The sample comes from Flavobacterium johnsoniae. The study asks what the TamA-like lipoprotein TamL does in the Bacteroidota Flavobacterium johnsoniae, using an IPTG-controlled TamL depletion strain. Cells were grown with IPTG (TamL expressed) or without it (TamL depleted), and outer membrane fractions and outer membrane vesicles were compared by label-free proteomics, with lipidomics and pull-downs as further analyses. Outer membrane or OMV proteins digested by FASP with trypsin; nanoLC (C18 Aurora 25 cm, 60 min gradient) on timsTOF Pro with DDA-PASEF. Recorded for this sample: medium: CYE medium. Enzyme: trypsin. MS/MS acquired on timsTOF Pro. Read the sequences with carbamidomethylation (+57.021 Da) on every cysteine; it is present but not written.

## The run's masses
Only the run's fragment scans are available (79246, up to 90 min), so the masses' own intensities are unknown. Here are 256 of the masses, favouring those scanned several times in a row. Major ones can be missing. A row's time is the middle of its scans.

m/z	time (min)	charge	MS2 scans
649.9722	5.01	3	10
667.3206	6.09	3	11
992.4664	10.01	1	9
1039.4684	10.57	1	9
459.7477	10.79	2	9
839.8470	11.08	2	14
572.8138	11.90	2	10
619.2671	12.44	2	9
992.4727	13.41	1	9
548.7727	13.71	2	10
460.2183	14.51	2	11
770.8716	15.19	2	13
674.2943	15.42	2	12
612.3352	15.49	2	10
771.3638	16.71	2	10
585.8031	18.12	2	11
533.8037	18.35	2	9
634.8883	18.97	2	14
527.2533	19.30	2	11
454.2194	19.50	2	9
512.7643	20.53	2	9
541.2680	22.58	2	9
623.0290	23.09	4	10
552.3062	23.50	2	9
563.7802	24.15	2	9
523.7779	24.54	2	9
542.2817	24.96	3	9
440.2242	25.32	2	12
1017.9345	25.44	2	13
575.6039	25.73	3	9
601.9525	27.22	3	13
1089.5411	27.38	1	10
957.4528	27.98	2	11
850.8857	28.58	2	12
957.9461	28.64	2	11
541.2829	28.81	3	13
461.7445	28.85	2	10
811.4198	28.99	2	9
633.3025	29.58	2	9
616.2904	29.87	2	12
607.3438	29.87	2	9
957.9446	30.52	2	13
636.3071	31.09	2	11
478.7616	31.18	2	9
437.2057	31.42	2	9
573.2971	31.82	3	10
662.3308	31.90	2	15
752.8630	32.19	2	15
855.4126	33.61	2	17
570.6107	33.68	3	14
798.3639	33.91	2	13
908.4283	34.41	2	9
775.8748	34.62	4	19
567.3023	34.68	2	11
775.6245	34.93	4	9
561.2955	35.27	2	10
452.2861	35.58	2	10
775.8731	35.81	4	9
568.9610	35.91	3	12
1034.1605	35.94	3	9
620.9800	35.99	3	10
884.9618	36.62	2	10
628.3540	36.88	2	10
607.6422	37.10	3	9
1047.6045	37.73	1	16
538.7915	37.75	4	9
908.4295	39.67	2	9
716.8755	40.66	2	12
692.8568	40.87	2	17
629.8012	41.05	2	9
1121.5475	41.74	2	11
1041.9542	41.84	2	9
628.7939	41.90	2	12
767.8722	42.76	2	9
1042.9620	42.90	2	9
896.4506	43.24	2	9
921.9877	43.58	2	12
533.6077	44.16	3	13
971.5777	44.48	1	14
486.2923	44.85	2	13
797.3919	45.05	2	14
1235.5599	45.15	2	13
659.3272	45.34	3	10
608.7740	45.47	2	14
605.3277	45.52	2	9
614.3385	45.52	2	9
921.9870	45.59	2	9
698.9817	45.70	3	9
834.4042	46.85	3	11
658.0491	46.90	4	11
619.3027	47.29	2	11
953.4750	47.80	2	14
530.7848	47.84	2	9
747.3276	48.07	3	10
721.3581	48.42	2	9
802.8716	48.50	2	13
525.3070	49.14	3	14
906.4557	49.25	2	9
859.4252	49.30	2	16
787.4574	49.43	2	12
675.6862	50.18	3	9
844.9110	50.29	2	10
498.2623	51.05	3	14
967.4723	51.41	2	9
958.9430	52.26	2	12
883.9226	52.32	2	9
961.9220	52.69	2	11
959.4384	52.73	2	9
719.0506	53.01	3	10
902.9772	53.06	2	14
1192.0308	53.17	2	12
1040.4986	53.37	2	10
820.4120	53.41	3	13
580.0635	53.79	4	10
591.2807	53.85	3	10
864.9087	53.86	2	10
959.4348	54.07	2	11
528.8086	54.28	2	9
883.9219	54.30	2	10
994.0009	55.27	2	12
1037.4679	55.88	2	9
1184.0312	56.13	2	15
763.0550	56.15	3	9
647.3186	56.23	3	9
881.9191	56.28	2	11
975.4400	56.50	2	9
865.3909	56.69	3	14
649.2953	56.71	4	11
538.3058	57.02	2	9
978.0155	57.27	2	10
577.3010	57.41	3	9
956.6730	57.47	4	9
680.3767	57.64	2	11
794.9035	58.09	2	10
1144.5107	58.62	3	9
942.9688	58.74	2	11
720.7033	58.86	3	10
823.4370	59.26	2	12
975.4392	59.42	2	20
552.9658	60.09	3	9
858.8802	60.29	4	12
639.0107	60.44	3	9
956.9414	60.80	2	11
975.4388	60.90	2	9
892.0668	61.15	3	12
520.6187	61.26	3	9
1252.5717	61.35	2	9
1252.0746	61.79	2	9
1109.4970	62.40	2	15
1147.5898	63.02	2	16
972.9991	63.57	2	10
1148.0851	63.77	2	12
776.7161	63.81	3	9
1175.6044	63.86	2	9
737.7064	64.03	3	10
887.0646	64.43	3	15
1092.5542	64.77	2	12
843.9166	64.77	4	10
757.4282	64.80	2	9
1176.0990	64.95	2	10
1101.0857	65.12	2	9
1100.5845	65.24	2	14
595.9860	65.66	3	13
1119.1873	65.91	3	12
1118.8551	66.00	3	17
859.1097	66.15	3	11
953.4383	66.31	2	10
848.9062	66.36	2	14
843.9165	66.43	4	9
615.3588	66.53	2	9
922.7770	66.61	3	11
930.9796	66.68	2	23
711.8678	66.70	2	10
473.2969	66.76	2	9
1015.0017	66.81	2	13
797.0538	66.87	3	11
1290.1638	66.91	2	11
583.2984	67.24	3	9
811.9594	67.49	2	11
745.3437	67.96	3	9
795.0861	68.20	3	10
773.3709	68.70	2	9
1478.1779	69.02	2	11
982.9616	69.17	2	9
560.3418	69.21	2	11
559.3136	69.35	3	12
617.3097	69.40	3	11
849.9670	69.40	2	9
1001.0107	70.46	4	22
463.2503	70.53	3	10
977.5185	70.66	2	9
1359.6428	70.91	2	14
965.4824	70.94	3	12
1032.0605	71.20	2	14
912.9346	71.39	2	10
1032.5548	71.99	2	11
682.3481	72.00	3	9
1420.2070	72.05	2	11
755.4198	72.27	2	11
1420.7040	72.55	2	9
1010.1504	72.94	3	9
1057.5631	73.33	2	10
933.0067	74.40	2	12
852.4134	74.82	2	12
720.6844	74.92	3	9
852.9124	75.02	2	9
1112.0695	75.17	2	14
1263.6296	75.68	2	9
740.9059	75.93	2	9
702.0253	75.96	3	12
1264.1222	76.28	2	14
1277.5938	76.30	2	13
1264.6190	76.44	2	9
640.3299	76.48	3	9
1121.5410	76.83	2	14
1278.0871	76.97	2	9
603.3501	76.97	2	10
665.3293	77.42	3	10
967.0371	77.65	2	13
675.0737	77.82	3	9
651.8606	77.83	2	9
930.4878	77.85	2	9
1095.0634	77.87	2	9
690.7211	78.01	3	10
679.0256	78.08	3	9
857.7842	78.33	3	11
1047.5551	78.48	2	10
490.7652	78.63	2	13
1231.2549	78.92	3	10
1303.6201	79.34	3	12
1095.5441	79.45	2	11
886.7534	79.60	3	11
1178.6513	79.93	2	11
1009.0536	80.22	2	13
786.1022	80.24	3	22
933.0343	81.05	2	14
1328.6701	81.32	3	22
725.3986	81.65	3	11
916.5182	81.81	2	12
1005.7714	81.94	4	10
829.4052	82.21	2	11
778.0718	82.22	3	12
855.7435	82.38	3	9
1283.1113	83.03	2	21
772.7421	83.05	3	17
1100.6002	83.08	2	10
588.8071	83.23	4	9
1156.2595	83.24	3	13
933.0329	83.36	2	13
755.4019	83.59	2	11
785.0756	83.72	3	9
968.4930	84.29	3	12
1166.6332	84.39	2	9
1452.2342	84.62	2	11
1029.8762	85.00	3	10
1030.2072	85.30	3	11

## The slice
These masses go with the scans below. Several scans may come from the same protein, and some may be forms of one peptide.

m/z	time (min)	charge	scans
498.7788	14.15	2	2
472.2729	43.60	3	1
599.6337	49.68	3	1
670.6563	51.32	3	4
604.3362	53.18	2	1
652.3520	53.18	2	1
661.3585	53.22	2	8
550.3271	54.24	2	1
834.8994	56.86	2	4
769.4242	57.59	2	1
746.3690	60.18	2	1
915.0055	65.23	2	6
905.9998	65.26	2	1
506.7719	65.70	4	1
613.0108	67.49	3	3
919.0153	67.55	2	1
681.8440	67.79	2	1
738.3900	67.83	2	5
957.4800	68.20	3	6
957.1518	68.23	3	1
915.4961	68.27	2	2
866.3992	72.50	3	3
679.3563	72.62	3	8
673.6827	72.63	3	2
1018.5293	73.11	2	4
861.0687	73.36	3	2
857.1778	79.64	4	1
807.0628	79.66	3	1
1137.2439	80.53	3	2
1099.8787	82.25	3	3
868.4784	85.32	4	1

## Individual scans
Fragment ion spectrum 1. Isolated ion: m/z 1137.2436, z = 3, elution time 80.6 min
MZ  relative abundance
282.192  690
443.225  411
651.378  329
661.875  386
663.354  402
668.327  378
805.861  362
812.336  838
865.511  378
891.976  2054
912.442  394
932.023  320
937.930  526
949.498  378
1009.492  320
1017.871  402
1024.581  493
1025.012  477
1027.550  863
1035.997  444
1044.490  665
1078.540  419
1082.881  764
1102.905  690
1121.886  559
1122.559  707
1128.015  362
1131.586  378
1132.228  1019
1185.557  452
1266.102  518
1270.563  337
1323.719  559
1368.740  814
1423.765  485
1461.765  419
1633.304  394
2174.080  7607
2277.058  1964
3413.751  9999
Ions assigned: 661.875 [y13(2+)], 805.861 [b16-NH3(2+)], 812.336 [b8], 865.511 [y8], 891.976 [y17(2+)], 912.442 [b18(2+)], 1035.997 [b20-NH3(2+)], 1044.490 [b20(2+)], 1131.586 [precursor-NH3(3+)], 1185.557 [b23-NH3(2+)], 1423.765 [y14]
Shortlist:
  DMNAGSVHTLIMSGVNPVYTLADSASFVSGLKK | 60%
From: 4Fe-4S ferredoxin, iron-sulfur binding domain protein (Fjoh_1635, A5FJF2), if the peptide is right

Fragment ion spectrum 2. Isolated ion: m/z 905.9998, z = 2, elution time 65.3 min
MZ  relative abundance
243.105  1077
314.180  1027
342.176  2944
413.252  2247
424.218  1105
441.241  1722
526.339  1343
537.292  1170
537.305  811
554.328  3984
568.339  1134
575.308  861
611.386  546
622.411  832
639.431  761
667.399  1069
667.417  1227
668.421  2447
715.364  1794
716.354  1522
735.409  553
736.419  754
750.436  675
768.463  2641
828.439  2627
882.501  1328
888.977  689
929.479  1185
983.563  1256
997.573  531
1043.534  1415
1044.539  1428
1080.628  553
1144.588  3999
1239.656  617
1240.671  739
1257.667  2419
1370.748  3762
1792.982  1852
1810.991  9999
Ions assigned: 243.105 [b3], 314.180 [a4], 342.176 [b4], 413.252 [a5], 424.218 [b5-NH3], 441.241 [b5], 537.305 [b6-NH3], 554.328 [b6], 575.308 [y5], 667.417 [b7], 715.364 [y7], 735.409 [y14(2+)], 768.463 [b8], 828.439 [y8], 882.501 [b9], 929.479 [y9], 983.563 [b10], 1043.534 [y10], 1044.539 [y10 isotope], 1144.588 [y11], 1239.656 [y12-H2O], 1257.667 [y12], 1370.748 [y13], 1810.991 [precursor]
Shortlist:
  GGQVVLLTNTLAS(-18.01)PTTEK | 70%
  GGQVVLLTNTLASPT(-18.01)TEK | 5%
  GGQVVLLTNTLASPTT(-18.01)EK | 5%
Too few site-determining ions to place the modification firmly.
From: 4Fe-4S ferredoxin, iron-sulfur binding domain protein (Fjoh_1635, A5FJF2)

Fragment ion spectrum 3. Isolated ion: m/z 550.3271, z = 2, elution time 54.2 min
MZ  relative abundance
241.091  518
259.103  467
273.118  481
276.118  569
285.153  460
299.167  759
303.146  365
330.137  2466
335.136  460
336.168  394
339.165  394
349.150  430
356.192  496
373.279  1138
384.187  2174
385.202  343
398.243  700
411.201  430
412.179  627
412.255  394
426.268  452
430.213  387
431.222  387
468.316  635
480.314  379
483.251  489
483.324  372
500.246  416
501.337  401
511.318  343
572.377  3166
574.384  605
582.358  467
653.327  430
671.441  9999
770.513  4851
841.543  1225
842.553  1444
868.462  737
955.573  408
Ions assigned: 241.091 [b3-H2O], 259.103 [b3], 273.118 [internal-SNA], 285.153 [internal-NAV], 330.137 [b4], 373.279 [y3], 411.201 [b5-H2O], 412.179 [b5-NH3], 412.255 [internal-VAQL], 426.268 [internal-AQLI], 483.324 [y4-H2O], 501.337 [y4], 572.377 [y5], 671.441 [y6], 770.513 [y7], 841.543 [y8]
Shortlist:
  GSNAVVAQLIK | 99%
From: 4Fe-4S ferredoxin, iron-sulfur binding domain protein (Fjoh_1635, A5FJF2)

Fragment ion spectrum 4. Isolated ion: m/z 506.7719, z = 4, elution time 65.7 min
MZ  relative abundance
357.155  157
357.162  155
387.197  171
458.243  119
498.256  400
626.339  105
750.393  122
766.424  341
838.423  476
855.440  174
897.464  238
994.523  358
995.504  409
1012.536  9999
Ions assigned: nothing assigned
Shortlist: not identified

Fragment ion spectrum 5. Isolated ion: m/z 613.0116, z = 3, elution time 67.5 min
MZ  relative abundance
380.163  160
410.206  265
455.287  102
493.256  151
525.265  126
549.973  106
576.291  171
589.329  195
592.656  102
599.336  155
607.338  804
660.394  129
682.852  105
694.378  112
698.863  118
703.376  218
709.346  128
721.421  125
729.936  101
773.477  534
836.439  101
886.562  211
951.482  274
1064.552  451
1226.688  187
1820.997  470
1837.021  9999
Ions assigned: 380.163 [b3], 410.206 [b7-NH3(2+)], 455.287 [internal-ILDI], 493.256 [b4], 576.291 [b5-H2O], 589.329 [b10(2+)], 607.338 [precursor-NH3(3+)], 660.394 [y6], 694.378 [b12-H2O(2+)], 703.376 [b12(2+)], 773.477 [y7], 836.439 [b7], 886.562 [y8], 1064.552 [b9], 1226.688 [y11-NH3], 1837.021 [precursor]
Shortlist:
  HNQLTNKDILDILATK | 90%
From: CubicO group peptidase, beta-lactamase class C family (SAMN05444388_102346, A0A1M5J2I6)

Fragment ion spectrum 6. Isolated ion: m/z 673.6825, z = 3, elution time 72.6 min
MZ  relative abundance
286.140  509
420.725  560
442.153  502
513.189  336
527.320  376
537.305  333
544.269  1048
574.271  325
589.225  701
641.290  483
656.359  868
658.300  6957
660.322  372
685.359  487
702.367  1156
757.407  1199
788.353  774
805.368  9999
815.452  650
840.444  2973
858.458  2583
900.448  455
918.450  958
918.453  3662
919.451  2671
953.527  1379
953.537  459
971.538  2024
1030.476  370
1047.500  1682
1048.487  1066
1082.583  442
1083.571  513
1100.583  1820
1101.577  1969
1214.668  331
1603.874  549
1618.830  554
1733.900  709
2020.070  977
Ions assigned: 286.140 [b3], 420.725 [b8-H2O(2+)], 442.153 [internal-N(-17.03)TQD], 527.320 [b5], 544.269 [y5-H2O], 641.290 [y6-H2O], 656.359 [b6], 757.407 [b7], 788.353 [y7-H2O], 840.444 [b8-H2O], 858.458 [b8], 919.451 [y8], 953.527 [b9-H2O], 971.538 [b9], 1030.476 [y9-H2O], 1048.487 [y9], 1082.583 [b10-H2O], 1083.571 [b10-NH3], 1100.583 [b10], 1101.577 [b10 isotope], 1733.900 [y15]
Shortlist:
  GDIIKETTLEIFN(-17.03)TQDAK | 35%
  GDIIKETTLEIFNTQ(-17.03)DAK | 5%
Too few site-determining ions to place the modification firmly.
From: 4Fe-4S ferredoxin, iron-sulfur binding domain protein (Fjoh_1635, A5FJF2), if the peptide is right

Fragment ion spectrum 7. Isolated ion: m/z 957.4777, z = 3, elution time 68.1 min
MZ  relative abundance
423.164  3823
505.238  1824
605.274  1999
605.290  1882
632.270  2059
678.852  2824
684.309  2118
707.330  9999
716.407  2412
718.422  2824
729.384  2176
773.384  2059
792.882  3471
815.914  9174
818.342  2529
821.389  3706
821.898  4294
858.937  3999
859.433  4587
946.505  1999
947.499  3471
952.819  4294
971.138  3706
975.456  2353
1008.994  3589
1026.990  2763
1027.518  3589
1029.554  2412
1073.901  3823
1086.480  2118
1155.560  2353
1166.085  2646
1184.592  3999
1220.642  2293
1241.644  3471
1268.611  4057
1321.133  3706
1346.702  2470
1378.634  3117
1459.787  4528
Ions assigned: 707.330 [y7], 729.384 [b14(2+)], 946.505 [b8], 975.456 [y10-NH3], 1155.560 [y11]
Shortlist:
  KFNLSNEIVANGGLNGSYATITTADGN(+0.98)K | 15%
  KFNLSNEIVANGGLN(+0.98)GSYATITTADGNK | 10%
Too few site-determining ions to place the modification firmly.
From: 4Fe-4S ferredoxin, iron-sulfur binding domain protein (Fjoh_1635, A5FJF2), if the peptide is right

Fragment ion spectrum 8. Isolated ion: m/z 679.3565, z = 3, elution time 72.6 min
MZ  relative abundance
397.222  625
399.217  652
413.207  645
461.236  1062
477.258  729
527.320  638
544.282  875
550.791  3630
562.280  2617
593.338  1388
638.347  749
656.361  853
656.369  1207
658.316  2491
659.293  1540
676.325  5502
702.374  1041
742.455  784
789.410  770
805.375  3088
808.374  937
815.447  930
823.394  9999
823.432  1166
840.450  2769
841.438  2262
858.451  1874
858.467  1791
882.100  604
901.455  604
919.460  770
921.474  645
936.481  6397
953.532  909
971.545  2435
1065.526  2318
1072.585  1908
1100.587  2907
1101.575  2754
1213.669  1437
Ions assigned: 399.217 [b4], 461.236 [y4], 527.320 [b5], 544.282 [y5-H2O], 550.791 [b10(2+)], 562.280 [y5], 638.347 [b6-H2O], 656.361 [b6], 658.316 [y6-H2O], 659.293 [y6-NH3], 676.325 [y6], 805.375 [y7-H2O], 823.394 [y7], 840.450 [b8-H2O], 841.438 [b8-NH3], 858.451 [b8], 901.455 [b16-NH3(2+)], 919.460 [y8-NH3], 936.481 [y8], 953.532 [b9-H2O], 971.545 [b9], 1065.526 [y9], 1072.585 [a10], 1100.587 [b10], 1213.669 [b11]
Shortlist:
  GDIIKETTLEIFNTQDAK | 99%
From: 4Fe-4S ferredoxin, iron-sulfur binding domain protein (Fjoh_1635, A5FJF2)

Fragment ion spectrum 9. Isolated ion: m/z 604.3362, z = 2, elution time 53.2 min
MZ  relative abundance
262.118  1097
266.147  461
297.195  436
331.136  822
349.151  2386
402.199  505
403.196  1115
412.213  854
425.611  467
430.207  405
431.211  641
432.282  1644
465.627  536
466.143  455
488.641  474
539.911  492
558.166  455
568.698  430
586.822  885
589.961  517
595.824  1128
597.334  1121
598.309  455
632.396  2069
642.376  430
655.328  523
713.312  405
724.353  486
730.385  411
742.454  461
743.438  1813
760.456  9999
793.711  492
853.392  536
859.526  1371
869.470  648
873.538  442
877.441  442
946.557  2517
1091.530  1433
Ions assigned: 262.118 [b2], 331.136 [b3-H2O], 349.151 [b3], 402.199 [internal-SVQS], 430.207 [b4-H2O], 432.282 [y4], 595.824 [precursor-NH3(2+)], 632.396 [y6], 760.456 [y7], 859.526 [y8], 877.441 [b8], 946.557 [y9]
Shortlist:
  FNSVQSITLAK | 99%
From: 4Fe-4S ferredoxin, iron-sulfur binding domain protein (Fjoh_1635, A5FJF2)

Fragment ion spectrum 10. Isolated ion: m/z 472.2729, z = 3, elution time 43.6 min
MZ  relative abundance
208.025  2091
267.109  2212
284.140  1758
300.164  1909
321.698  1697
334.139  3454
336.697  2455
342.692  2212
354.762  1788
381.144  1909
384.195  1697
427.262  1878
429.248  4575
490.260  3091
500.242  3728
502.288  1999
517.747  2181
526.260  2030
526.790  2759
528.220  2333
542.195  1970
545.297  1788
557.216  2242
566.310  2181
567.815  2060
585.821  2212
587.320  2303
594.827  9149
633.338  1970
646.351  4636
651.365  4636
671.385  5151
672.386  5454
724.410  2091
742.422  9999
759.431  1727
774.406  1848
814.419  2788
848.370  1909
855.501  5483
Ions assigned: 334.139 [internal-GEF], 429.248 [y4], 526.260 [y5-NH3], 566.310 [y10(2+)], 585.821 [y11-H2O(2+)], 594.827 [y11(2+)], 651.365 [y12(2+)], 671.385 [y6], 742.422 [y7], 855.501 [y8]
Shortlist:
  LIGEFIAKNPNAK | 99%
From: 4Fe-4S ferredoxin, iron-sulfur binding domain protein (Fjoh_1635, A5FJF2)

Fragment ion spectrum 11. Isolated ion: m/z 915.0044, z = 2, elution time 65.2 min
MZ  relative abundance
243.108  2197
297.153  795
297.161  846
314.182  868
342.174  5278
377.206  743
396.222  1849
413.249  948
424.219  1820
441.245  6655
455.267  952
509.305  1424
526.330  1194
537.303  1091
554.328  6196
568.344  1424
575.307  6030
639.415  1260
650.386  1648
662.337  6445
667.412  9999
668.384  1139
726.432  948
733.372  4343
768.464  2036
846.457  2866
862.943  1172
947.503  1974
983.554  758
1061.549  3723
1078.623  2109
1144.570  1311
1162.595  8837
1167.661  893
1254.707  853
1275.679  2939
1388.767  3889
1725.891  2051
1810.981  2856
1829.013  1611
Ions assigned: 243.108 [b3], 314.182 [a4], 342.174 [b4], 377.206 [y3], 413.249 [a5], 424.219 [b5-NH3], 441.245 [b5], 537.303 [b6-NH3], 554.328 [b6], 575.307 [y5], 639.415 [a7], 650.386 [b7-NH3], 662.337 [y6], 667.412 [b7], 733.372 [y7], 768.464 [b8], 846.457 [y8], 947.503 [y9], 983.554 [b10], 1061.549 [y10], 1078.623 [b11-H2O], 1144.570 [y11-H2O], 1162.595 [y11], 1167.661 [b12], 1254.707 [b13], 1275.679 [y12], 1388.767 [y13], 1829.013 [precursor]
Shortlist:
  GGQVVLLTNTLASPTTEK | 99%
From: 4Fe-4S ferredoxin, iron-sulfur binding domain protein (Fjoh_1635, A5FJF2)

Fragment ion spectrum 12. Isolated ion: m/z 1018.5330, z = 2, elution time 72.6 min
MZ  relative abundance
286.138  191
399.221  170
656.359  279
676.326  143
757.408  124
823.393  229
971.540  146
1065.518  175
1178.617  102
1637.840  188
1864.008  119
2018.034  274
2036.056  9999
The same neutral mass as scan 8, at another charge and at about the same time. Recurring here: scan 8's b4, b6, b9, y6, y7 and y9.
Ions assigned: 286.138 [b3], 399.221 [b4], 656.359 [b6], 676.326 [y6], 757.408 [b7], 823.393 [y7], 971.540 [b9], 1065.518 [y9], 1178.617 [y10], 1637.840 [y14], 1864.008 [y16], 2036.056 [precursor]
Shortlist:
  GDIIKETTLEIFNTQDAK | 99%
From: 4Fe-4S ferredoxin, iron-sulfur binding domain protein (Fjoh_1635, A5FJF2)

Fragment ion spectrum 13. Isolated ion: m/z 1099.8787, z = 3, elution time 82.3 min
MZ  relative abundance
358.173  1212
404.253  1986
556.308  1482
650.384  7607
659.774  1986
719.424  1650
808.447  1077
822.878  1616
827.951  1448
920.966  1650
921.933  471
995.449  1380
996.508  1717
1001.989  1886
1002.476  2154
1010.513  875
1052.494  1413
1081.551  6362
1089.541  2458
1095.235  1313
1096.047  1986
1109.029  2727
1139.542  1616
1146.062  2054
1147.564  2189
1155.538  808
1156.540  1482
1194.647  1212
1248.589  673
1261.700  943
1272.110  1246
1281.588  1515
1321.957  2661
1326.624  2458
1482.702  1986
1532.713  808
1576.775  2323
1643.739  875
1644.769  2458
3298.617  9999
Ions assigned: 358.173 [internal-SGVN], 404.253 [y4], 650.384 [y6], 808.447 [y8], 827.951 [y16(2+)], 1001.989 [b19(2+)], 1010.513 [y10], 1052.494 [b20(2+)], 1081.551 [y11], 1109.029 [b21(2+)], 1139.542 [b11], 1194.647 [y12], 1272.110 [b25-H2O(2+)], 1482.702 [b29-NH3(2+)], 1643.739 [b16]
Shortlist:
  DMNAGSVHTLIM(+15.99)SGVNPVYTLADSASFVSGLK | 45%
  DM(+15.99)NAGSVHTLIMSGVNPVYTLADSASFVSGLK | 40%
Too few site-determining ions to place the modification firmly.
From: 4Fe-4S ferredoxin, iron-sulfur binding domain protein (Fjoh_1635, A5FJF2)

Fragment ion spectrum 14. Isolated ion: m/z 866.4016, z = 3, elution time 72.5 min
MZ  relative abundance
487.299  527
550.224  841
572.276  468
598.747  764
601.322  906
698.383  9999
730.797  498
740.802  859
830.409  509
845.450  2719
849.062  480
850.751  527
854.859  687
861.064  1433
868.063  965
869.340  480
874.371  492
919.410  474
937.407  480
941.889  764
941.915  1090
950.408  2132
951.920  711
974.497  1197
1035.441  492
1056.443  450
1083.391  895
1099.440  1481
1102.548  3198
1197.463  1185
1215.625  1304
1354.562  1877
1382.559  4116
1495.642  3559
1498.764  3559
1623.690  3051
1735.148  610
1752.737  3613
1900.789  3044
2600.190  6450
Ions assigned: 550.224 [b11(2+)], 598.747 [b12(2+)], 601.322 [y5], 698.383 [y6], 845.450 [y7], 941.889 [b17-NH3(2+)], 950.408 [b17(2+)], 974.497 [y8], 1056.443 [b19(2+)], 1099.440 [b11], 1102.548 [y9], 1215.625 [y10], 1354.562 [a13], 1382.559 [b13], 1495.642 [b14], 1498.764 [y12], 1623.690 [b15], 1752.737 [b16]
Shortlist:
  TGM(+15.99)GDGQHANNPWLQEFPDPITR | 90%
From: 4Fe-4S ferredoxin, iron-sulfur binding domain protein (Fjoh_1635, A5FJF2)

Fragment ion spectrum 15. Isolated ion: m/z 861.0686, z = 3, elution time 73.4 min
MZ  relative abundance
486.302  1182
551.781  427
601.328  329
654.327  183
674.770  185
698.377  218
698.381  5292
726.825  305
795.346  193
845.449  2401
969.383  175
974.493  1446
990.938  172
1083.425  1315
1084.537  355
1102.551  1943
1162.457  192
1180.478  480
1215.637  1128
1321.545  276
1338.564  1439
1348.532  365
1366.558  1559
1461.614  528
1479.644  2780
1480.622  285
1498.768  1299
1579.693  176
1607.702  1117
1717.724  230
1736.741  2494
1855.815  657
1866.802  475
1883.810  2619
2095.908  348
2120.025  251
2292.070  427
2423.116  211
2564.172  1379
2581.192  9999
Compared with scan 14, this peptide measures about 16.00 Da lighter. The peaks in common include scan 14's y5, y6, y7, y8, y9, y10 and y12. Moved by the same mass: that scan's b11 to 1083.425, b13 to 1366.558, b14 to 1479.644, b15 to 1607.702, b16 to 1736.741.
Ions assigned: 486.302 [y4], 551.781 [y9(2+)], 601.328 [y5], 654.327 [internal-PWLQE], 674.770 [b13-H2O(2+)], 698.381 [y6], 795.346 [b15-H2O(2+)], 845.449 [y7], 969.383 [b10], 974.493 [y8], 990.938 [b18(2+)], 1083.425 [b11], 1084.537 [y9-H2O], 1102.551 [y9], 1162.457 [b12-H2O], 1180.478 [b12], 1215.637 [y10], 1338.564 [a13], 1366.558 [b13], 1479.644 [b14], 1498.768 [y12], 1607.702 [b15], 1736.741 [b16], 1855.815 [a17], 1883.810 [b17], 2120.025 [y18], 2292.070 [y20], 2423.116 [y21], 2581.192 [precursor]
Shortlist:
  TGMGDGQHANNPWLQEFPDPITR | 99%
From: 4Fe-4S ferredoxin, iron-sulfur binding domain protein (Fjoh_1635, A5FJF2)

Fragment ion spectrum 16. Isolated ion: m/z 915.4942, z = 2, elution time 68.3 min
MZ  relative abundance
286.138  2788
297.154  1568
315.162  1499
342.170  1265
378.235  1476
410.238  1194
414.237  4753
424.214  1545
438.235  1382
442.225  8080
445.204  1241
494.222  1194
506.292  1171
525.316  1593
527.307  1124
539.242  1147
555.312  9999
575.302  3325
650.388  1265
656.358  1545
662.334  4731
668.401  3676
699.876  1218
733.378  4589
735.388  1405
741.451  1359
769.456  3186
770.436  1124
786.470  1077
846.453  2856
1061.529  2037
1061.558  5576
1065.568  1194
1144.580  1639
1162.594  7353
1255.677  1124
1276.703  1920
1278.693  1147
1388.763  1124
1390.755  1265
Against scan 11, the neutral mass is about 0.98 Da heavier. Recurring here: scan 11's y5, y6, y7, y8, y10, y11 and y13. Shifted by that mass: that scan's b5 to 442.225, b6 to 555.312, b7 to 668.401, b8 to 769.456, b13 to 1255.677.
Ions assigned: 286.138 [internal-GQ(+0.98)V], 414.237 [a5], 424.214 [b5-H2O], 442.225 [b5], 555.312 [b6], 575.302 [y5], 650.388 [b7-H2O], 662.334 [y6], 668.401 [b7], 733.378 [y7], 741.451 [a8], 769.456 [b8], 846.453 [y8], 1061.558 [y10], 1144.580 [y11-H2O], 1162.594 [y11], 1255.677 [b13], 1388.763 [y13]
Shortlist:
  GGQ(+0.98)VVLLTNTLASPTTEK | 80%
From: 4Fe-4S ferredoxin, iron-sulfur binding domain protein (Fjoh_1635, A5FJF2), if the peptide is right

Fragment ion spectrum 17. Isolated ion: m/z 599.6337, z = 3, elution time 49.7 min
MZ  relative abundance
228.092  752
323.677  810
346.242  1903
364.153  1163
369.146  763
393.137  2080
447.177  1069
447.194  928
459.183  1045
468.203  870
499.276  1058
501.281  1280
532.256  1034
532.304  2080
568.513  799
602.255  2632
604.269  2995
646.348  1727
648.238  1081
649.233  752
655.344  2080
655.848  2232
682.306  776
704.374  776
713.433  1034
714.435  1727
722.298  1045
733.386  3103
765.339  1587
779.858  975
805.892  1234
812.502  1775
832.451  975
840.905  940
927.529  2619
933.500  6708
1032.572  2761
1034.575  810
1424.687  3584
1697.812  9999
Ions assigned: 323.677 [y6(2+)], 346.242 [y3], 393.137 [internal-DNY], 532.304 [y5], 602.255 [b5], 646.348 [y6], 655.344 [y12(2+)], 655.848 [y12(2+) isotope], 733.386 [y7], 805.892 [y14(2+)], 832.451 [y8], 840.905 [y15-NH3(2+)], 933.500 [y9], 1032.572 [y10], 1424.687 [y13], 1697.812 [y15]
Shortlist:
  VSWDNYVTVSNADAKK | 99%
From: 4Fe-4S ferredoxin, iron-sulfur binding domain protein (Fjoh_1635, A5FJF2)
Looks chimeric with: NGVDVLVATPGR/2 at m/z 599.33, with 501.281 [y5], 713.433 [y7], 812.502 [y8], 927.529 [y9]

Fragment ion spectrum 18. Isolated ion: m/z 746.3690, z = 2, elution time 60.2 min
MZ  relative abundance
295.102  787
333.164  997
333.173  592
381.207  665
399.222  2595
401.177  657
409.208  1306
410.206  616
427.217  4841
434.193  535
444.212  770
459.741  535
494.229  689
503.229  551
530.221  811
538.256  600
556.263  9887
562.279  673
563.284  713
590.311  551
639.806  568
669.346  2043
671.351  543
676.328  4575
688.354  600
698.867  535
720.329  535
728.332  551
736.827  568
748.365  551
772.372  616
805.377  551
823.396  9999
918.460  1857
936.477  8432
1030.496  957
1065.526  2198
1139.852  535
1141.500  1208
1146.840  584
Against scan 8, the neutral mass is about 544.32 Da lighter. The peaks in common include scan 8's y5, y6, y7, y8 and y9. Moved by the same mass: that scan's b9 to 427.217 (b4 here), b10 to 556.263 (b5 here), b11 to 669.346 (b6 here).
Ions assigned: 333.173 [y3], 399.222 [a4], 409.208 [b4-H2O], 427.217 [b4], 444.212 [y4-NH3], 459.741 [y8-H2O(2+)], 538.256 [b5-H2O], 556.263 [b5], 562.279 [y5], 669.346 [b6], 676.328 [y6], 805.377 [y7-H2O], 823.396 [y7], 918.460 [y8-H2O], 936.477 [y8], 1065.526 [y9]
Shortlist:
  (-18.01)-ETTLEIFNTQDAK | 70%
From: 4Fe-4S ferredoxin, iron-sulfur binding domain protein (Fjoh_1635, A5FJF2), if the peptide is right

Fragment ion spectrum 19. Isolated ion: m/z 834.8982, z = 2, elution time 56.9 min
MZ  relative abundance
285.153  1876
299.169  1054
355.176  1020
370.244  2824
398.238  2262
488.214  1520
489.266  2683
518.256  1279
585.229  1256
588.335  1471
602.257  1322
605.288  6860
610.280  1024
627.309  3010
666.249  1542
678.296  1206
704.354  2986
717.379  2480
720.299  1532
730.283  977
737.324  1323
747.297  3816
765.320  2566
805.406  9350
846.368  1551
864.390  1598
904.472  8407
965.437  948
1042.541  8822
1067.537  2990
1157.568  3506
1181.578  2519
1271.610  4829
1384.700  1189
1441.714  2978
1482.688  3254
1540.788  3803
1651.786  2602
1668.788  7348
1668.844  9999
Against scan 17, this peptide measures about 128.10 Da lighter. The peaks in common include scan 17's b5. Moved by the same mass: scan 17's y6 to 518.256 (y5 here), y7 to 605.288 (y6 here), y8 to 704.354 (y7 here), y9 to 805.406 (y8 here), y10 to 904.472 (y9 here).
Ions assigned: 355.176 [b3-H2O], 488.214 [b4], 518.256 [y5], 585.229 [b5-NH3], 602.257 [b5], 605.288 [y6], 704.354 [y7], 737.324 [a6], 765.320 [b6], 805.406 [y8], 864.390 [b7], 904.472 [y9], 965.437 [b8], 1067.537 [y10], 1181.578 [y11], 1482.688 [y13], 1668.788 [precursor]
Shortlist:
  VSWDNYVTVSNADAK | 99%
From: 4Fe-4S ferredoxin, iron-sulfur binding domain protein (Fjoh_1635, A5FJF2)
Looks chimeric with: GAVGINDPDIEVNVEK/2 at m/z 834.93, with 398.238 [b5], 489.266 [y4], 588.335 [y5], 627.309 [b7], 717.379 [y6], 1042.541 [y9], 1157.568 [y10], 1271.610 [y11], 1384.700 [y12], 1441.714 [y13], 1540.788 [y14]

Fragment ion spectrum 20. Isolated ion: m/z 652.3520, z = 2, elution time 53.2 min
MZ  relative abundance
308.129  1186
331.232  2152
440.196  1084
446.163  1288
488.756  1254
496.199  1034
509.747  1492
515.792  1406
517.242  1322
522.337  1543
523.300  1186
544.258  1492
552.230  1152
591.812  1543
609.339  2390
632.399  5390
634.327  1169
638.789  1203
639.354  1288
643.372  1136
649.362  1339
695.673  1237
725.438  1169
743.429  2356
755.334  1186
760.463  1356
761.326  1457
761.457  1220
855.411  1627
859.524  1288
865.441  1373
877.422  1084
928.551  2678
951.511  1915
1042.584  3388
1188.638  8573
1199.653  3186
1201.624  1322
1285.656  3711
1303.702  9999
Relative to scan 9, this peptide measures about 96.03 Da heavier. The peaks in common include scan 9's y6, y7 and y8. Moved by the same mass: that scan's y9 to 1042.584 (y10 here).
Ions assigned: 331.232 [y3], 544.258 [b5], 632.399 [y6], 743.429 [y7-NH3], 760.463 [y7], 855.411 [b8-NH3], 859.524 [y8], 928.551 [y9], 1042.584 [y10], 1303.702 [precursor]
Shortlist:
  NFNS(-18.01)VQSITLAK | 90%
From: 4Fe-4S ferredoxin, iron-sulfur binding domain protein (Fjoh_1635, A5FJF2)

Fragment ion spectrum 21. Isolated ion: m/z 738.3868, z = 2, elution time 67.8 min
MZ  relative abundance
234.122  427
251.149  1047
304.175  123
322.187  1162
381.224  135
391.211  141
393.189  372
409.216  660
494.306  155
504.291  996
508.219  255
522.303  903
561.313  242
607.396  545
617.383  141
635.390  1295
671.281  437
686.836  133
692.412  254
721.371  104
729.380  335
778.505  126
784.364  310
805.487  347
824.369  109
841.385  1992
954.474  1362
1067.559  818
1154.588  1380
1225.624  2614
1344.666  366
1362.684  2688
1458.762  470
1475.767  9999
Ions assigned: 251.149 [b2], 304.175 [b3-H2O], 322.187 [b3], 381.224 [a4], 391.211 [b4-H2O], 393.189 [y3], 409.216 [b4], 494.306 [a5], 504.291 [b5-H2O], 508.219 [y4], 522.303 [b5], 607.396 [a6], 617.383 [b6-H2O], 635.390 [b6], 671.281 [y5], 692.412 [b7], 729.380 [precursor-H2O(2+)], 784.364 [y6], 805.487 [b8], 824.369 [y7-NH3], 841.385 [y7], 954.474 [y8], 1067.559 [y9], 1154.588 [y10], 1225.624 [y11], 1344.666 [y12-H2O], 1362.684 [y12], 1475.767 [precursor]
Shortlist:
  IHASILGLYDSMR | 99%
From: 4Fe-4S ferredoxin, iron-sulfur binding domain protein (Fjoh_1635, A5FJF2)

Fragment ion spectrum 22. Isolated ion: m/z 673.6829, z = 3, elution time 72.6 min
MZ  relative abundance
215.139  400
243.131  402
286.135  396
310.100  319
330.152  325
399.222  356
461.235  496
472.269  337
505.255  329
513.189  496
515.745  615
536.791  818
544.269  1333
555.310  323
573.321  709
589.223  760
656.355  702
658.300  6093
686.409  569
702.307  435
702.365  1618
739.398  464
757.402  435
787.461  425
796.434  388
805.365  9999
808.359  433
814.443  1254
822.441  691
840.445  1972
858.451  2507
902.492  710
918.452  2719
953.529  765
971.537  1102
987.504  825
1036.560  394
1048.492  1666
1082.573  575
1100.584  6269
Relative to scan 8, the neutral mass is about 17.02 Da lighter. Shared peaks include that scan's b4, b6, b8, b9, b10 and y4. Moved by the same mass: that scan's y9 to 1048.492.
Ions assigned: 286.135 [b3], 330.152 [y6(2+)], 399.222 [b4], 461.235 [y4], 515.745 [y9-H2O(2+)], 544.269 [y5-H2O], 656.355 [b6], 739.398 [b7-H2O], 757.402 [b7], 840.445 [b8-H2O], 858.451 [b8], 953.529 [b9-H2O], 971.537 [b9], 1048.492 [y9], 1082.573 [b10-H2O], 1100.584 [b10]
Shortlist:
  GDIIKETTLEIFN(-17.03)TQDAK | 70%
From: 4Fe-4S ferredoxin, iron-sulfur binding domain protein (Fjoh_1635, A5FJF2), if the peptide is right

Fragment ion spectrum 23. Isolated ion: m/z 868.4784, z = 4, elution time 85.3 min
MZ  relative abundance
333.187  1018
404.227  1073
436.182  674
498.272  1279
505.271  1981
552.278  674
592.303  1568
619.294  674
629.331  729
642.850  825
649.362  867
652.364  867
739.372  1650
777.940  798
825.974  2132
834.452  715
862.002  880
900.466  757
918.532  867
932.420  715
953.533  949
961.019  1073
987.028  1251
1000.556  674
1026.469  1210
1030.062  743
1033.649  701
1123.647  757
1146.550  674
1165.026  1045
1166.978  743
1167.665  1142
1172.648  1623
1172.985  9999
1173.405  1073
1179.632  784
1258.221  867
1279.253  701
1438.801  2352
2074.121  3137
Ions assigned: 333.187 [y3], 404.227 [y4], 498.272 [b10-NH3(2+)], 505.271 [y5], 592.303 [y6], 739.372 [y7], 825.974 [b16(2+)], 1179.632 [b12-H2O], 1258.221 [b25-NH3(2+)], 1438.801 [b14]
Shortlist:
  GILVSGIEDKNAQLLVLAINQALASEAFSTAGTR | 60%
From: 4Fe-4S ferredoxin, iron-sulfur binding domain protein (Fjoh_1635, A5FJF2), if the peptide is right

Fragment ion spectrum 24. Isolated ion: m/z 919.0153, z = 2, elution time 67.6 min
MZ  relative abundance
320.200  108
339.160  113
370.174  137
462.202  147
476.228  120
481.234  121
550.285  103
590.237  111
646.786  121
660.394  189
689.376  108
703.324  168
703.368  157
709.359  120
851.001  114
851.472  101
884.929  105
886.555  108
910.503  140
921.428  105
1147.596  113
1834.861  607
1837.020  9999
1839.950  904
The same neutral mass as scan 5, at another charge and at about the same time. Recurring here: scan 5's b12(2+), y6 and y8.
Ions assigned: 476.228 [b8(2+)], 660.394 [y6], 703.368 [b12(2+)], 886.555 [y8], 910.503 [precursor-NH3(2+)], 1837.020 [precursor]
Shortlist:
  HNQLTNKDILDILATK | 60%
From: CubicO group peptidase, beta-lactamase class C family (SAMN05444388_102346, A0A1M5J2I6), if the peptide is right

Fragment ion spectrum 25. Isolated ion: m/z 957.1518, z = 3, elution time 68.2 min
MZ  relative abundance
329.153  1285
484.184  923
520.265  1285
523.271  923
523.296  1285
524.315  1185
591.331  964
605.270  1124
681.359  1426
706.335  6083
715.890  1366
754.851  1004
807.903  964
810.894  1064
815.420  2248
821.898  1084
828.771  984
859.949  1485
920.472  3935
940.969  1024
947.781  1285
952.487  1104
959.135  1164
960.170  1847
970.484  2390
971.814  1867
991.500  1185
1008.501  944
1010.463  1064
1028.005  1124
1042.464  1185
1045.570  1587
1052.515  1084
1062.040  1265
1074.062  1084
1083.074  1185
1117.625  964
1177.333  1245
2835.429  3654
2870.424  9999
Ions assigned: 523.296 [b9(2+)], 706.335 [y7], 754.851 [y15-NH3(2+)], 815.420 [b7-H2O], 920.472 [y9], 991.500 [y10], 1045.570 [b9], 1074.062 [b21-NH3(2+)]
Shortlist:
  KFNLSNEIVANGGLNGSYATITTADGNK | 60%
From: 4Fe-4S ferredoxin, iron-sulfur binding domain protein (Fjoh_1635, A5FJF2), if the peptide is right

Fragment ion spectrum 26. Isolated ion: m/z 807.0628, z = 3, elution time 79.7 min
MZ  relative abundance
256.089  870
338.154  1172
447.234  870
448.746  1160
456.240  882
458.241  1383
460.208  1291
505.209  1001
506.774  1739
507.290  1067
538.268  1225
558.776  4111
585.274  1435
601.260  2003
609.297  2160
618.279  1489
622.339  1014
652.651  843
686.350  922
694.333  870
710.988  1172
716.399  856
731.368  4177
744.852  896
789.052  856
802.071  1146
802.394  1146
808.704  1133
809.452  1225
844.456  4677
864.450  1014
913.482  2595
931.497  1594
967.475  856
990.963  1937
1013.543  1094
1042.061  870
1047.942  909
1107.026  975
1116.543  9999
Ions assigned: 558.776 [y9(2+)], 601.260 [b5-NH3], 609.297 [y10(2+)], 618.279 [b5], 731.368 [b6], 744.852 [y13(2+)], 844.456 [b7], 913.482 [b8-H2O], 931.497 [b8], 1013.543 [b9-NH3], 1116.543 [y9]
Shortlist:
  QFQDVLLSVN(+0.98)GTPGNFYDYLK | 85%
From: 4Fe-4S ferredoxin, iron-sulfur binding domain protein (Fjoh_1635, A5FJF2)

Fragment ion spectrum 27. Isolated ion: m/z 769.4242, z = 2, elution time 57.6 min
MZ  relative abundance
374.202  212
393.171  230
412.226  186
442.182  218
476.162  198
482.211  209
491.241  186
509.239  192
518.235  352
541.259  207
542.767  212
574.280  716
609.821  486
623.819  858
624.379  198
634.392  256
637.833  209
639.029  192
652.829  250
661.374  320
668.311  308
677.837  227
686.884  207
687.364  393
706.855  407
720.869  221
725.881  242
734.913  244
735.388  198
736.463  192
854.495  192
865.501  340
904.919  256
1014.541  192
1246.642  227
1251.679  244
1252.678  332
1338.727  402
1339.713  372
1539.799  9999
Ions assigned: 374.202 [b4], 687.364 [b13-H2O(2+)], 736.463 [y6], 865.501 [y7], 1014.541 [b10], 1251.679 [y11], 1252.678 [y11 isotope], 1338.727 [y12]
Shortlist:
  AKSSGELELVLYTK | 90%
From: 4Fe-4S ferredoxin, iron-sulfur binding domain protein (Fjoh_1635, A5FJF2)

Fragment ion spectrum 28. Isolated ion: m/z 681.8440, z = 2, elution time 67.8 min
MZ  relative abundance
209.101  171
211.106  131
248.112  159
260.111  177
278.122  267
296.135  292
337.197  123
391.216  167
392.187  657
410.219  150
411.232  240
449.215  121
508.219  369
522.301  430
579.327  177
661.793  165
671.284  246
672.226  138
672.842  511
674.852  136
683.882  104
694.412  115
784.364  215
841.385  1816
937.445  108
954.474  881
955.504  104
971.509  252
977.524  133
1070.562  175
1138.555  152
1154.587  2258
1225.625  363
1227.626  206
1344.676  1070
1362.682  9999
Against scan 21, the neutral mass is about 113.09 Da lighter. Shared peaks include scan 21's y4, y5, y6, y7, y8, y10 and y11. Shifted by that mass: that scan's b3 to 209.101 (b2 here), b4 to 296.135 (b3 here), b6 to 522.301 (b5 here), b7 to 579.327 (b6 here).
Ions assigned: 209.101 [b2], 278.122 [b3-H2O], 296.135 [b3], 508.219 [y4], 522.301 [b5], 579.327 [b6], 671.284 [y5], 672.842 [precursor-H2O(2+)], 784.364 [y6], 841.385 [y7], 937.445 [y8-NH3], 954.474 [y8], 1154.587 [y10], 1225.625 [y11], 1362.682 [precursor]
Shortlist:
  HASILGLYDSMR | 99%
From: 4Fe-4S ferredoxin, iron-sulfur binding domain protein (Fjoh_1635, A5FJF2)

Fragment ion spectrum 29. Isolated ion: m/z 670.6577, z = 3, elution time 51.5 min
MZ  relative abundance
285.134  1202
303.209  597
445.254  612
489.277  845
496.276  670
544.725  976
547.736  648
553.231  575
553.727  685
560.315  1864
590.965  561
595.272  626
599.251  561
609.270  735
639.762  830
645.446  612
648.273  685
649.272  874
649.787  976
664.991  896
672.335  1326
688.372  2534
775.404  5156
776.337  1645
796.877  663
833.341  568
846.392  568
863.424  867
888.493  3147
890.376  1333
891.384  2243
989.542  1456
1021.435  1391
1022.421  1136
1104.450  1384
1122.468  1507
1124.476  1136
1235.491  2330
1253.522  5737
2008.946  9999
Ions assigned: 285.134 [b2], 303.209 [y2], 489.277 [y4], 553.231 [b9-NH3(2+)], 560.315 [y5], 609.270 [b10-H2O(2+)], 664.991 [precursor-NH3(3+)], 688.372 [y7], 775.404 [y8], 776.337 [b6], 863.424 [y16(2+)], 888.493 [y9], 890.376 [b7], 989.542 [y10], 1021.435 [b8], 1104.450 [b9-H2O], 1122.468 [b9]
Shortlist:
  HFQFESNMTLSGAAADKR | 99%
From: 4Fe-4S ferredoxin, iron-sulfur binding domain protein (Fjoh_1635, A5FJF2)

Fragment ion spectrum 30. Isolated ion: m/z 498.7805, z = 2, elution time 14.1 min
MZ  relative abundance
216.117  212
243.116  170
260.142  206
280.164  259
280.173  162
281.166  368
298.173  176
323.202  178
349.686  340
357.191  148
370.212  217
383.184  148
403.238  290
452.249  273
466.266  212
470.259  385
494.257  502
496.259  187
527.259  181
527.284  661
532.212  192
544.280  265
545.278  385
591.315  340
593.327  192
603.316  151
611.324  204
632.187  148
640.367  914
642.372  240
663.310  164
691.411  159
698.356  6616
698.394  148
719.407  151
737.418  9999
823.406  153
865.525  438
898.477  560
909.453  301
Ions assigned: 243.116 [b2-NH3], 260.142 [b2], 357.191 [b3], 452.249 [y4-H2O], 470.259 [y4], 494.257 [internal-PLGPE], 527.284 [y5], 591.315 [internal-PLGPEP], 640.367 [y6], 719.407 [y7-H2O], 737.418 [y7], 865.525 [y8]
Shortlist:
  MKPLGPEPK | 99%
From: CubicO group peptidase, beta-lactamase class C family (SAMN05444388_102346, A0A1M5J2I6)

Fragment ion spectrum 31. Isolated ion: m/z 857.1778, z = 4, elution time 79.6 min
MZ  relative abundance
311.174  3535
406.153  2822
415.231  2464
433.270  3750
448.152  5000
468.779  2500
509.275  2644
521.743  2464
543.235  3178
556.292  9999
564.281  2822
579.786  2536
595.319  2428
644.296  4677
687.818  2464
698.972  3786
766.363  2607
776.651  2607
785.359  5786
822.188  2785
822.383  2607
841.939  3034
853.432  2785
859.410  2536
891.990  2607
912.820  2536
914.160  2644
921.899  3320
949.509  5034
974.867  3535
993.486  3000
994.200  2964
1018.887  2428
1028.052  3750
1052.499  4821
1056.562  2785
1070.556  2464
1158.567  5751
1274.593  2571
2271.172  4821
Ions assigned: 311.174 [internal-VNP], 406.153 [b8-NH3(2+)], 448.152 [b4], 468.779 [y9(2+)], 521.743 [b10(2+)], 822.383 [b16(2+)], 891.990 [y17(2+)], 1052.499 [b20(2+)], 2271.172 [y22]
Shortlist:
  DM(+15.99)NAGSVHTLIMSGVNPVYTLADSASFVSGLKK | 55%
From: 4Fe-4S ferredoxin, iron-sulfur binding domain protein (Fjoh_1635, A5FJF2), if the peptide is right

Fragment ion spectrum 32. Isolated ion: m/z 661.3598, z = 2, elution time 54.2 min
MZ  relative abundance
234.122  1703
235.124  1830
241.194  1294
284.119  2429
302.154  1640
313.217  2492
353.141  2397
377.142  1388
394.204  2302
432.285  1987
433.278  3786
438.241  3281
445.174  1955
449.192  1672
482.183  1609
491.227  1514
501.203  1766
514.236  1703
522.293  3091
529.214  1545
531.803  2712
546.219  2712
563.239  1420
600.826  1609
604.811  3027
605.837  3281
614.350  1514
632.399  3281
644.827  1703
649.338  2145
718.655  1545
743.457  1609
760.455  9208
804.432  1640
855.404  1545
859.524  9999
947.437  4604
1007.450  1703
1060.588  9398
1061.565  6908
Against scan 20, the neutral mass is about 18.02 Da heavier. Shared peaks include scan 20's y6, y7 and y8. Moved by the same mass: scan 20's y10 to 1060.588.
Ions assigned: 234.122 [a2], 432.285 [y4], 522.293 [y10-NH3(2+)], 632.399 [y6], 760.455 [y7], 859.524 [y8], 1060.588 [y10]
Shortlist:
  NFNSVQSITLAK | 90%
From: 4Fe-4S ferredoxin, iron-sulfur binding domain protein (Fjoh_1635, A5FJF2)

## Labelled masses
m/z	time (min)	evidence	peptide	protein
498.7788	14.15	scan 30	MKPLGPEPK	CubicO group peptidase, beta-lactamase class C family (A0A1M5J2I6)
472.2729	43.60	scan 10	LIGEFIAKNPNAK	4Fe-4S ferredoxin, iron-sulfur binding domain protein (A5FJF2)
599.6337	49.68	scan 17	VSWDNYVTVSNADAKK	4Fe-4S ferredoxin, iron-sulfur binding domain protein (A5FJF2)
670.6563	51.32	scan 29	HFQFESNMTLSGAAADKR	4Fe-4S ferredoxin, iron-sulfur binding domain protein (A5FJF2)
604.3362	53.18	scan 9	FNSVQSITLAK	4Fe-4S ferredoxin, iron-sulfur binding domain protein (A5FJF2)
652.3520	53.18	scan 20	NFNS(-18.01)VQSITLAK	4Fe-4S ferredoxin, iron-sulfur binding domain protein (A5FJF2)
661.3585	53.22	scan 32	NFNSVQSITLAK	4Fe-4S ferredoxin, iron-sulfur binding domain protein (A5FJF2)
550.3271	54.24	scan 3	GSNAVVAQLIK	4Fe-4S ferredoxin, iron-sulfur binding domain protein (A5FJF2)
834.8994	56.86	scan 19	VSWDNYVTVSNADAK	4Fe-4S ferredoxin, iron-sulfur binding domain protein (A5FJF2)
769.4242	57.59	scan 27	AKSSGELELVLYTK	4Fe-4S ferredoxin, iron-sulfur binding domain protein (A5FJF2)
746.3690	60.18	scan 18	(-18.01)-ETTLEIFNTQDAK (uncertain)	4Fe-4S ferredoxin, iron-sulfur binding domain protein (A5FJF2), if the peptide is right
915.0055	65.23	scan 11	GGQVVLLTNTLASPTTEK	4Fe-4S ferredoxin, iron-sulfur binding domain protein (A5FJF2)
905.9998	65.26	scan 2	GGQVVLLTNTLAS(-18.01)PTTEK (site uncertain)	4Fe-4S ferredoxin, iron-sulfur binding domain protein (A5FJF2)
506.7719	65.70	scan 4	no label	-
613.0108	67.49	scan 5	HNQLTNKDILDILATK	CubicO group peptidase, beta-lactamase class C family (A0A1M5J2I6)
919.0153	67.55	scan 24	HNQLTNKDILDILATK (uncertain)	CubicO group peptidase, beta-lactamase class C family (A0A1M5J2I6), if the peptide is right
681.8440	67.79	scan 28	HASILGLYDSMR	4Fe-4S ferredoxin, iron-sulfur binding domain protein (A5FJF2)
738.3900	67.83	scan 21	IHASILGLYDSMR	4Fe-4S ferredoxin, iron-sulfur binding domain protein (A5FJF2)
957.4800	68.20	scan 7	KFNLSNEIVANGGLNGSYATITTADGN(+0.98)K (only a guess)	4Fe-4S ferredoxin, iron-sulfur binding domain protein (A5FJF2), if the peptide is right
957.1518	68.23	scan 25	KFNLSNEIVANGGLNGSYATITTADGNK (uncertain)	4Fe-4S ferredoxin, iron-sulfur binding domain protein (A5FJF2), if the peptide is right
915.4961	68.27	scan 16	GGQ(+0.98)VVLLTNTLASPTTEK (uncertain)	4Fe-4S ferredoxin, iron-sulfur binding domain protein (A5FJF2), if the peptide is right
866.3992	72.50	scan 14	TGM(+15.99)GDGQHANNPWLQEFPDPITR	4Fe-4S ferredoxin, iron-sulfur binding domain protein (A5FJF2)
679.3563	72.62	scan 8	GDIIKETTLEIFNTQDAK	4Fe-4S ferredoxin, iron-sulfur binding domain protein (A5FJF2)
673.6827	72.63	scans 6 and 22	GDIIKETTLEIFN(-17.03)TQDAK (uncertain)	4Fe-4S ferredoxin, iron-sulfur binding domain protein (A5FJF2), if the peptide is right
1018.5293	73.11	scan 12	GDIIKETTLEIFNTQDAK	4Fe-4S ferredoxin, iron-sulfur binding domain protein (A5FJF2)
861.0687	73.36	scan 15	TGMGDGQHANNPWLQEFPDPITR	4Fe-4S ferredoxin, iron-sulfur binding domain protein (A5FJF2)
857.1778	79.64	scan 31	DM(+15.99)NAGSVHTLIMSGVNPVYTLADSASFVSGLKK (uncertain)	4Fe-4S ferredoxin, iron-sulfur binding domain protein (A5FJF2), if the peptide is right
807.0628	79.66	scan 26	QFQDVLLSVN(+0.98)GTPGNFYDYLK	4Fe-4S ferredoxin, iron-sulfur binding domain protein (A5FJF2)
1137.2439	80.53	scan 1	DMNAGSVHTLIMSGVNPVYTLADSASFVSGLKK (uncertain)	4Fe-4S ferredoxin, iron-sulfur binding domain protein (A5FJF2), if the peptide is right
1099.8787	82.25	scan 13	DMNAGSVHTLIM(+15.99)SGVNPVYTLADSASFVSGLK (site uncertain)	4Fe-4S ferredoxin, iron-sulfur binding domain protein (A5FJF2)
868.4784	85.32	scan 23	GILVSGIEDKNAQLLVLAINQALASEAFSTAGTR (uncertain)	4Fe-4S ferredoxin, iron-sulfur binding domain protein (A5FJF2), if the peptide is right

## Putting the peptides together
- Scans 2, 3, 8, 9, 10, 11, 12, 13, 14, 15, 17, 19, 20, 21, 26, 27, 28, 29 and 32: 15 peptides of 4Fe-4S ferredoxin, iron-sulfur binding domain protein (Fjoh_1635, A5FJF2). These scans cover residues 136-148, 179-209, 279-296, 384-426, 483-503, 548-600, 672-683 and 703-720 of its 1019 residues. Scans 1, 6, 7, 16, 18, 22, 23, 25 and 31 may belong here too.
- Scans 5 and 30: 2 peptides of CubicO group peptidase, beta-lactamase class C family (SAMN05444388_102346, A0A1M5J2I6). These scans cover residues 43-51 and 182-197 of its 398 residues. Scan 24 may belong here too.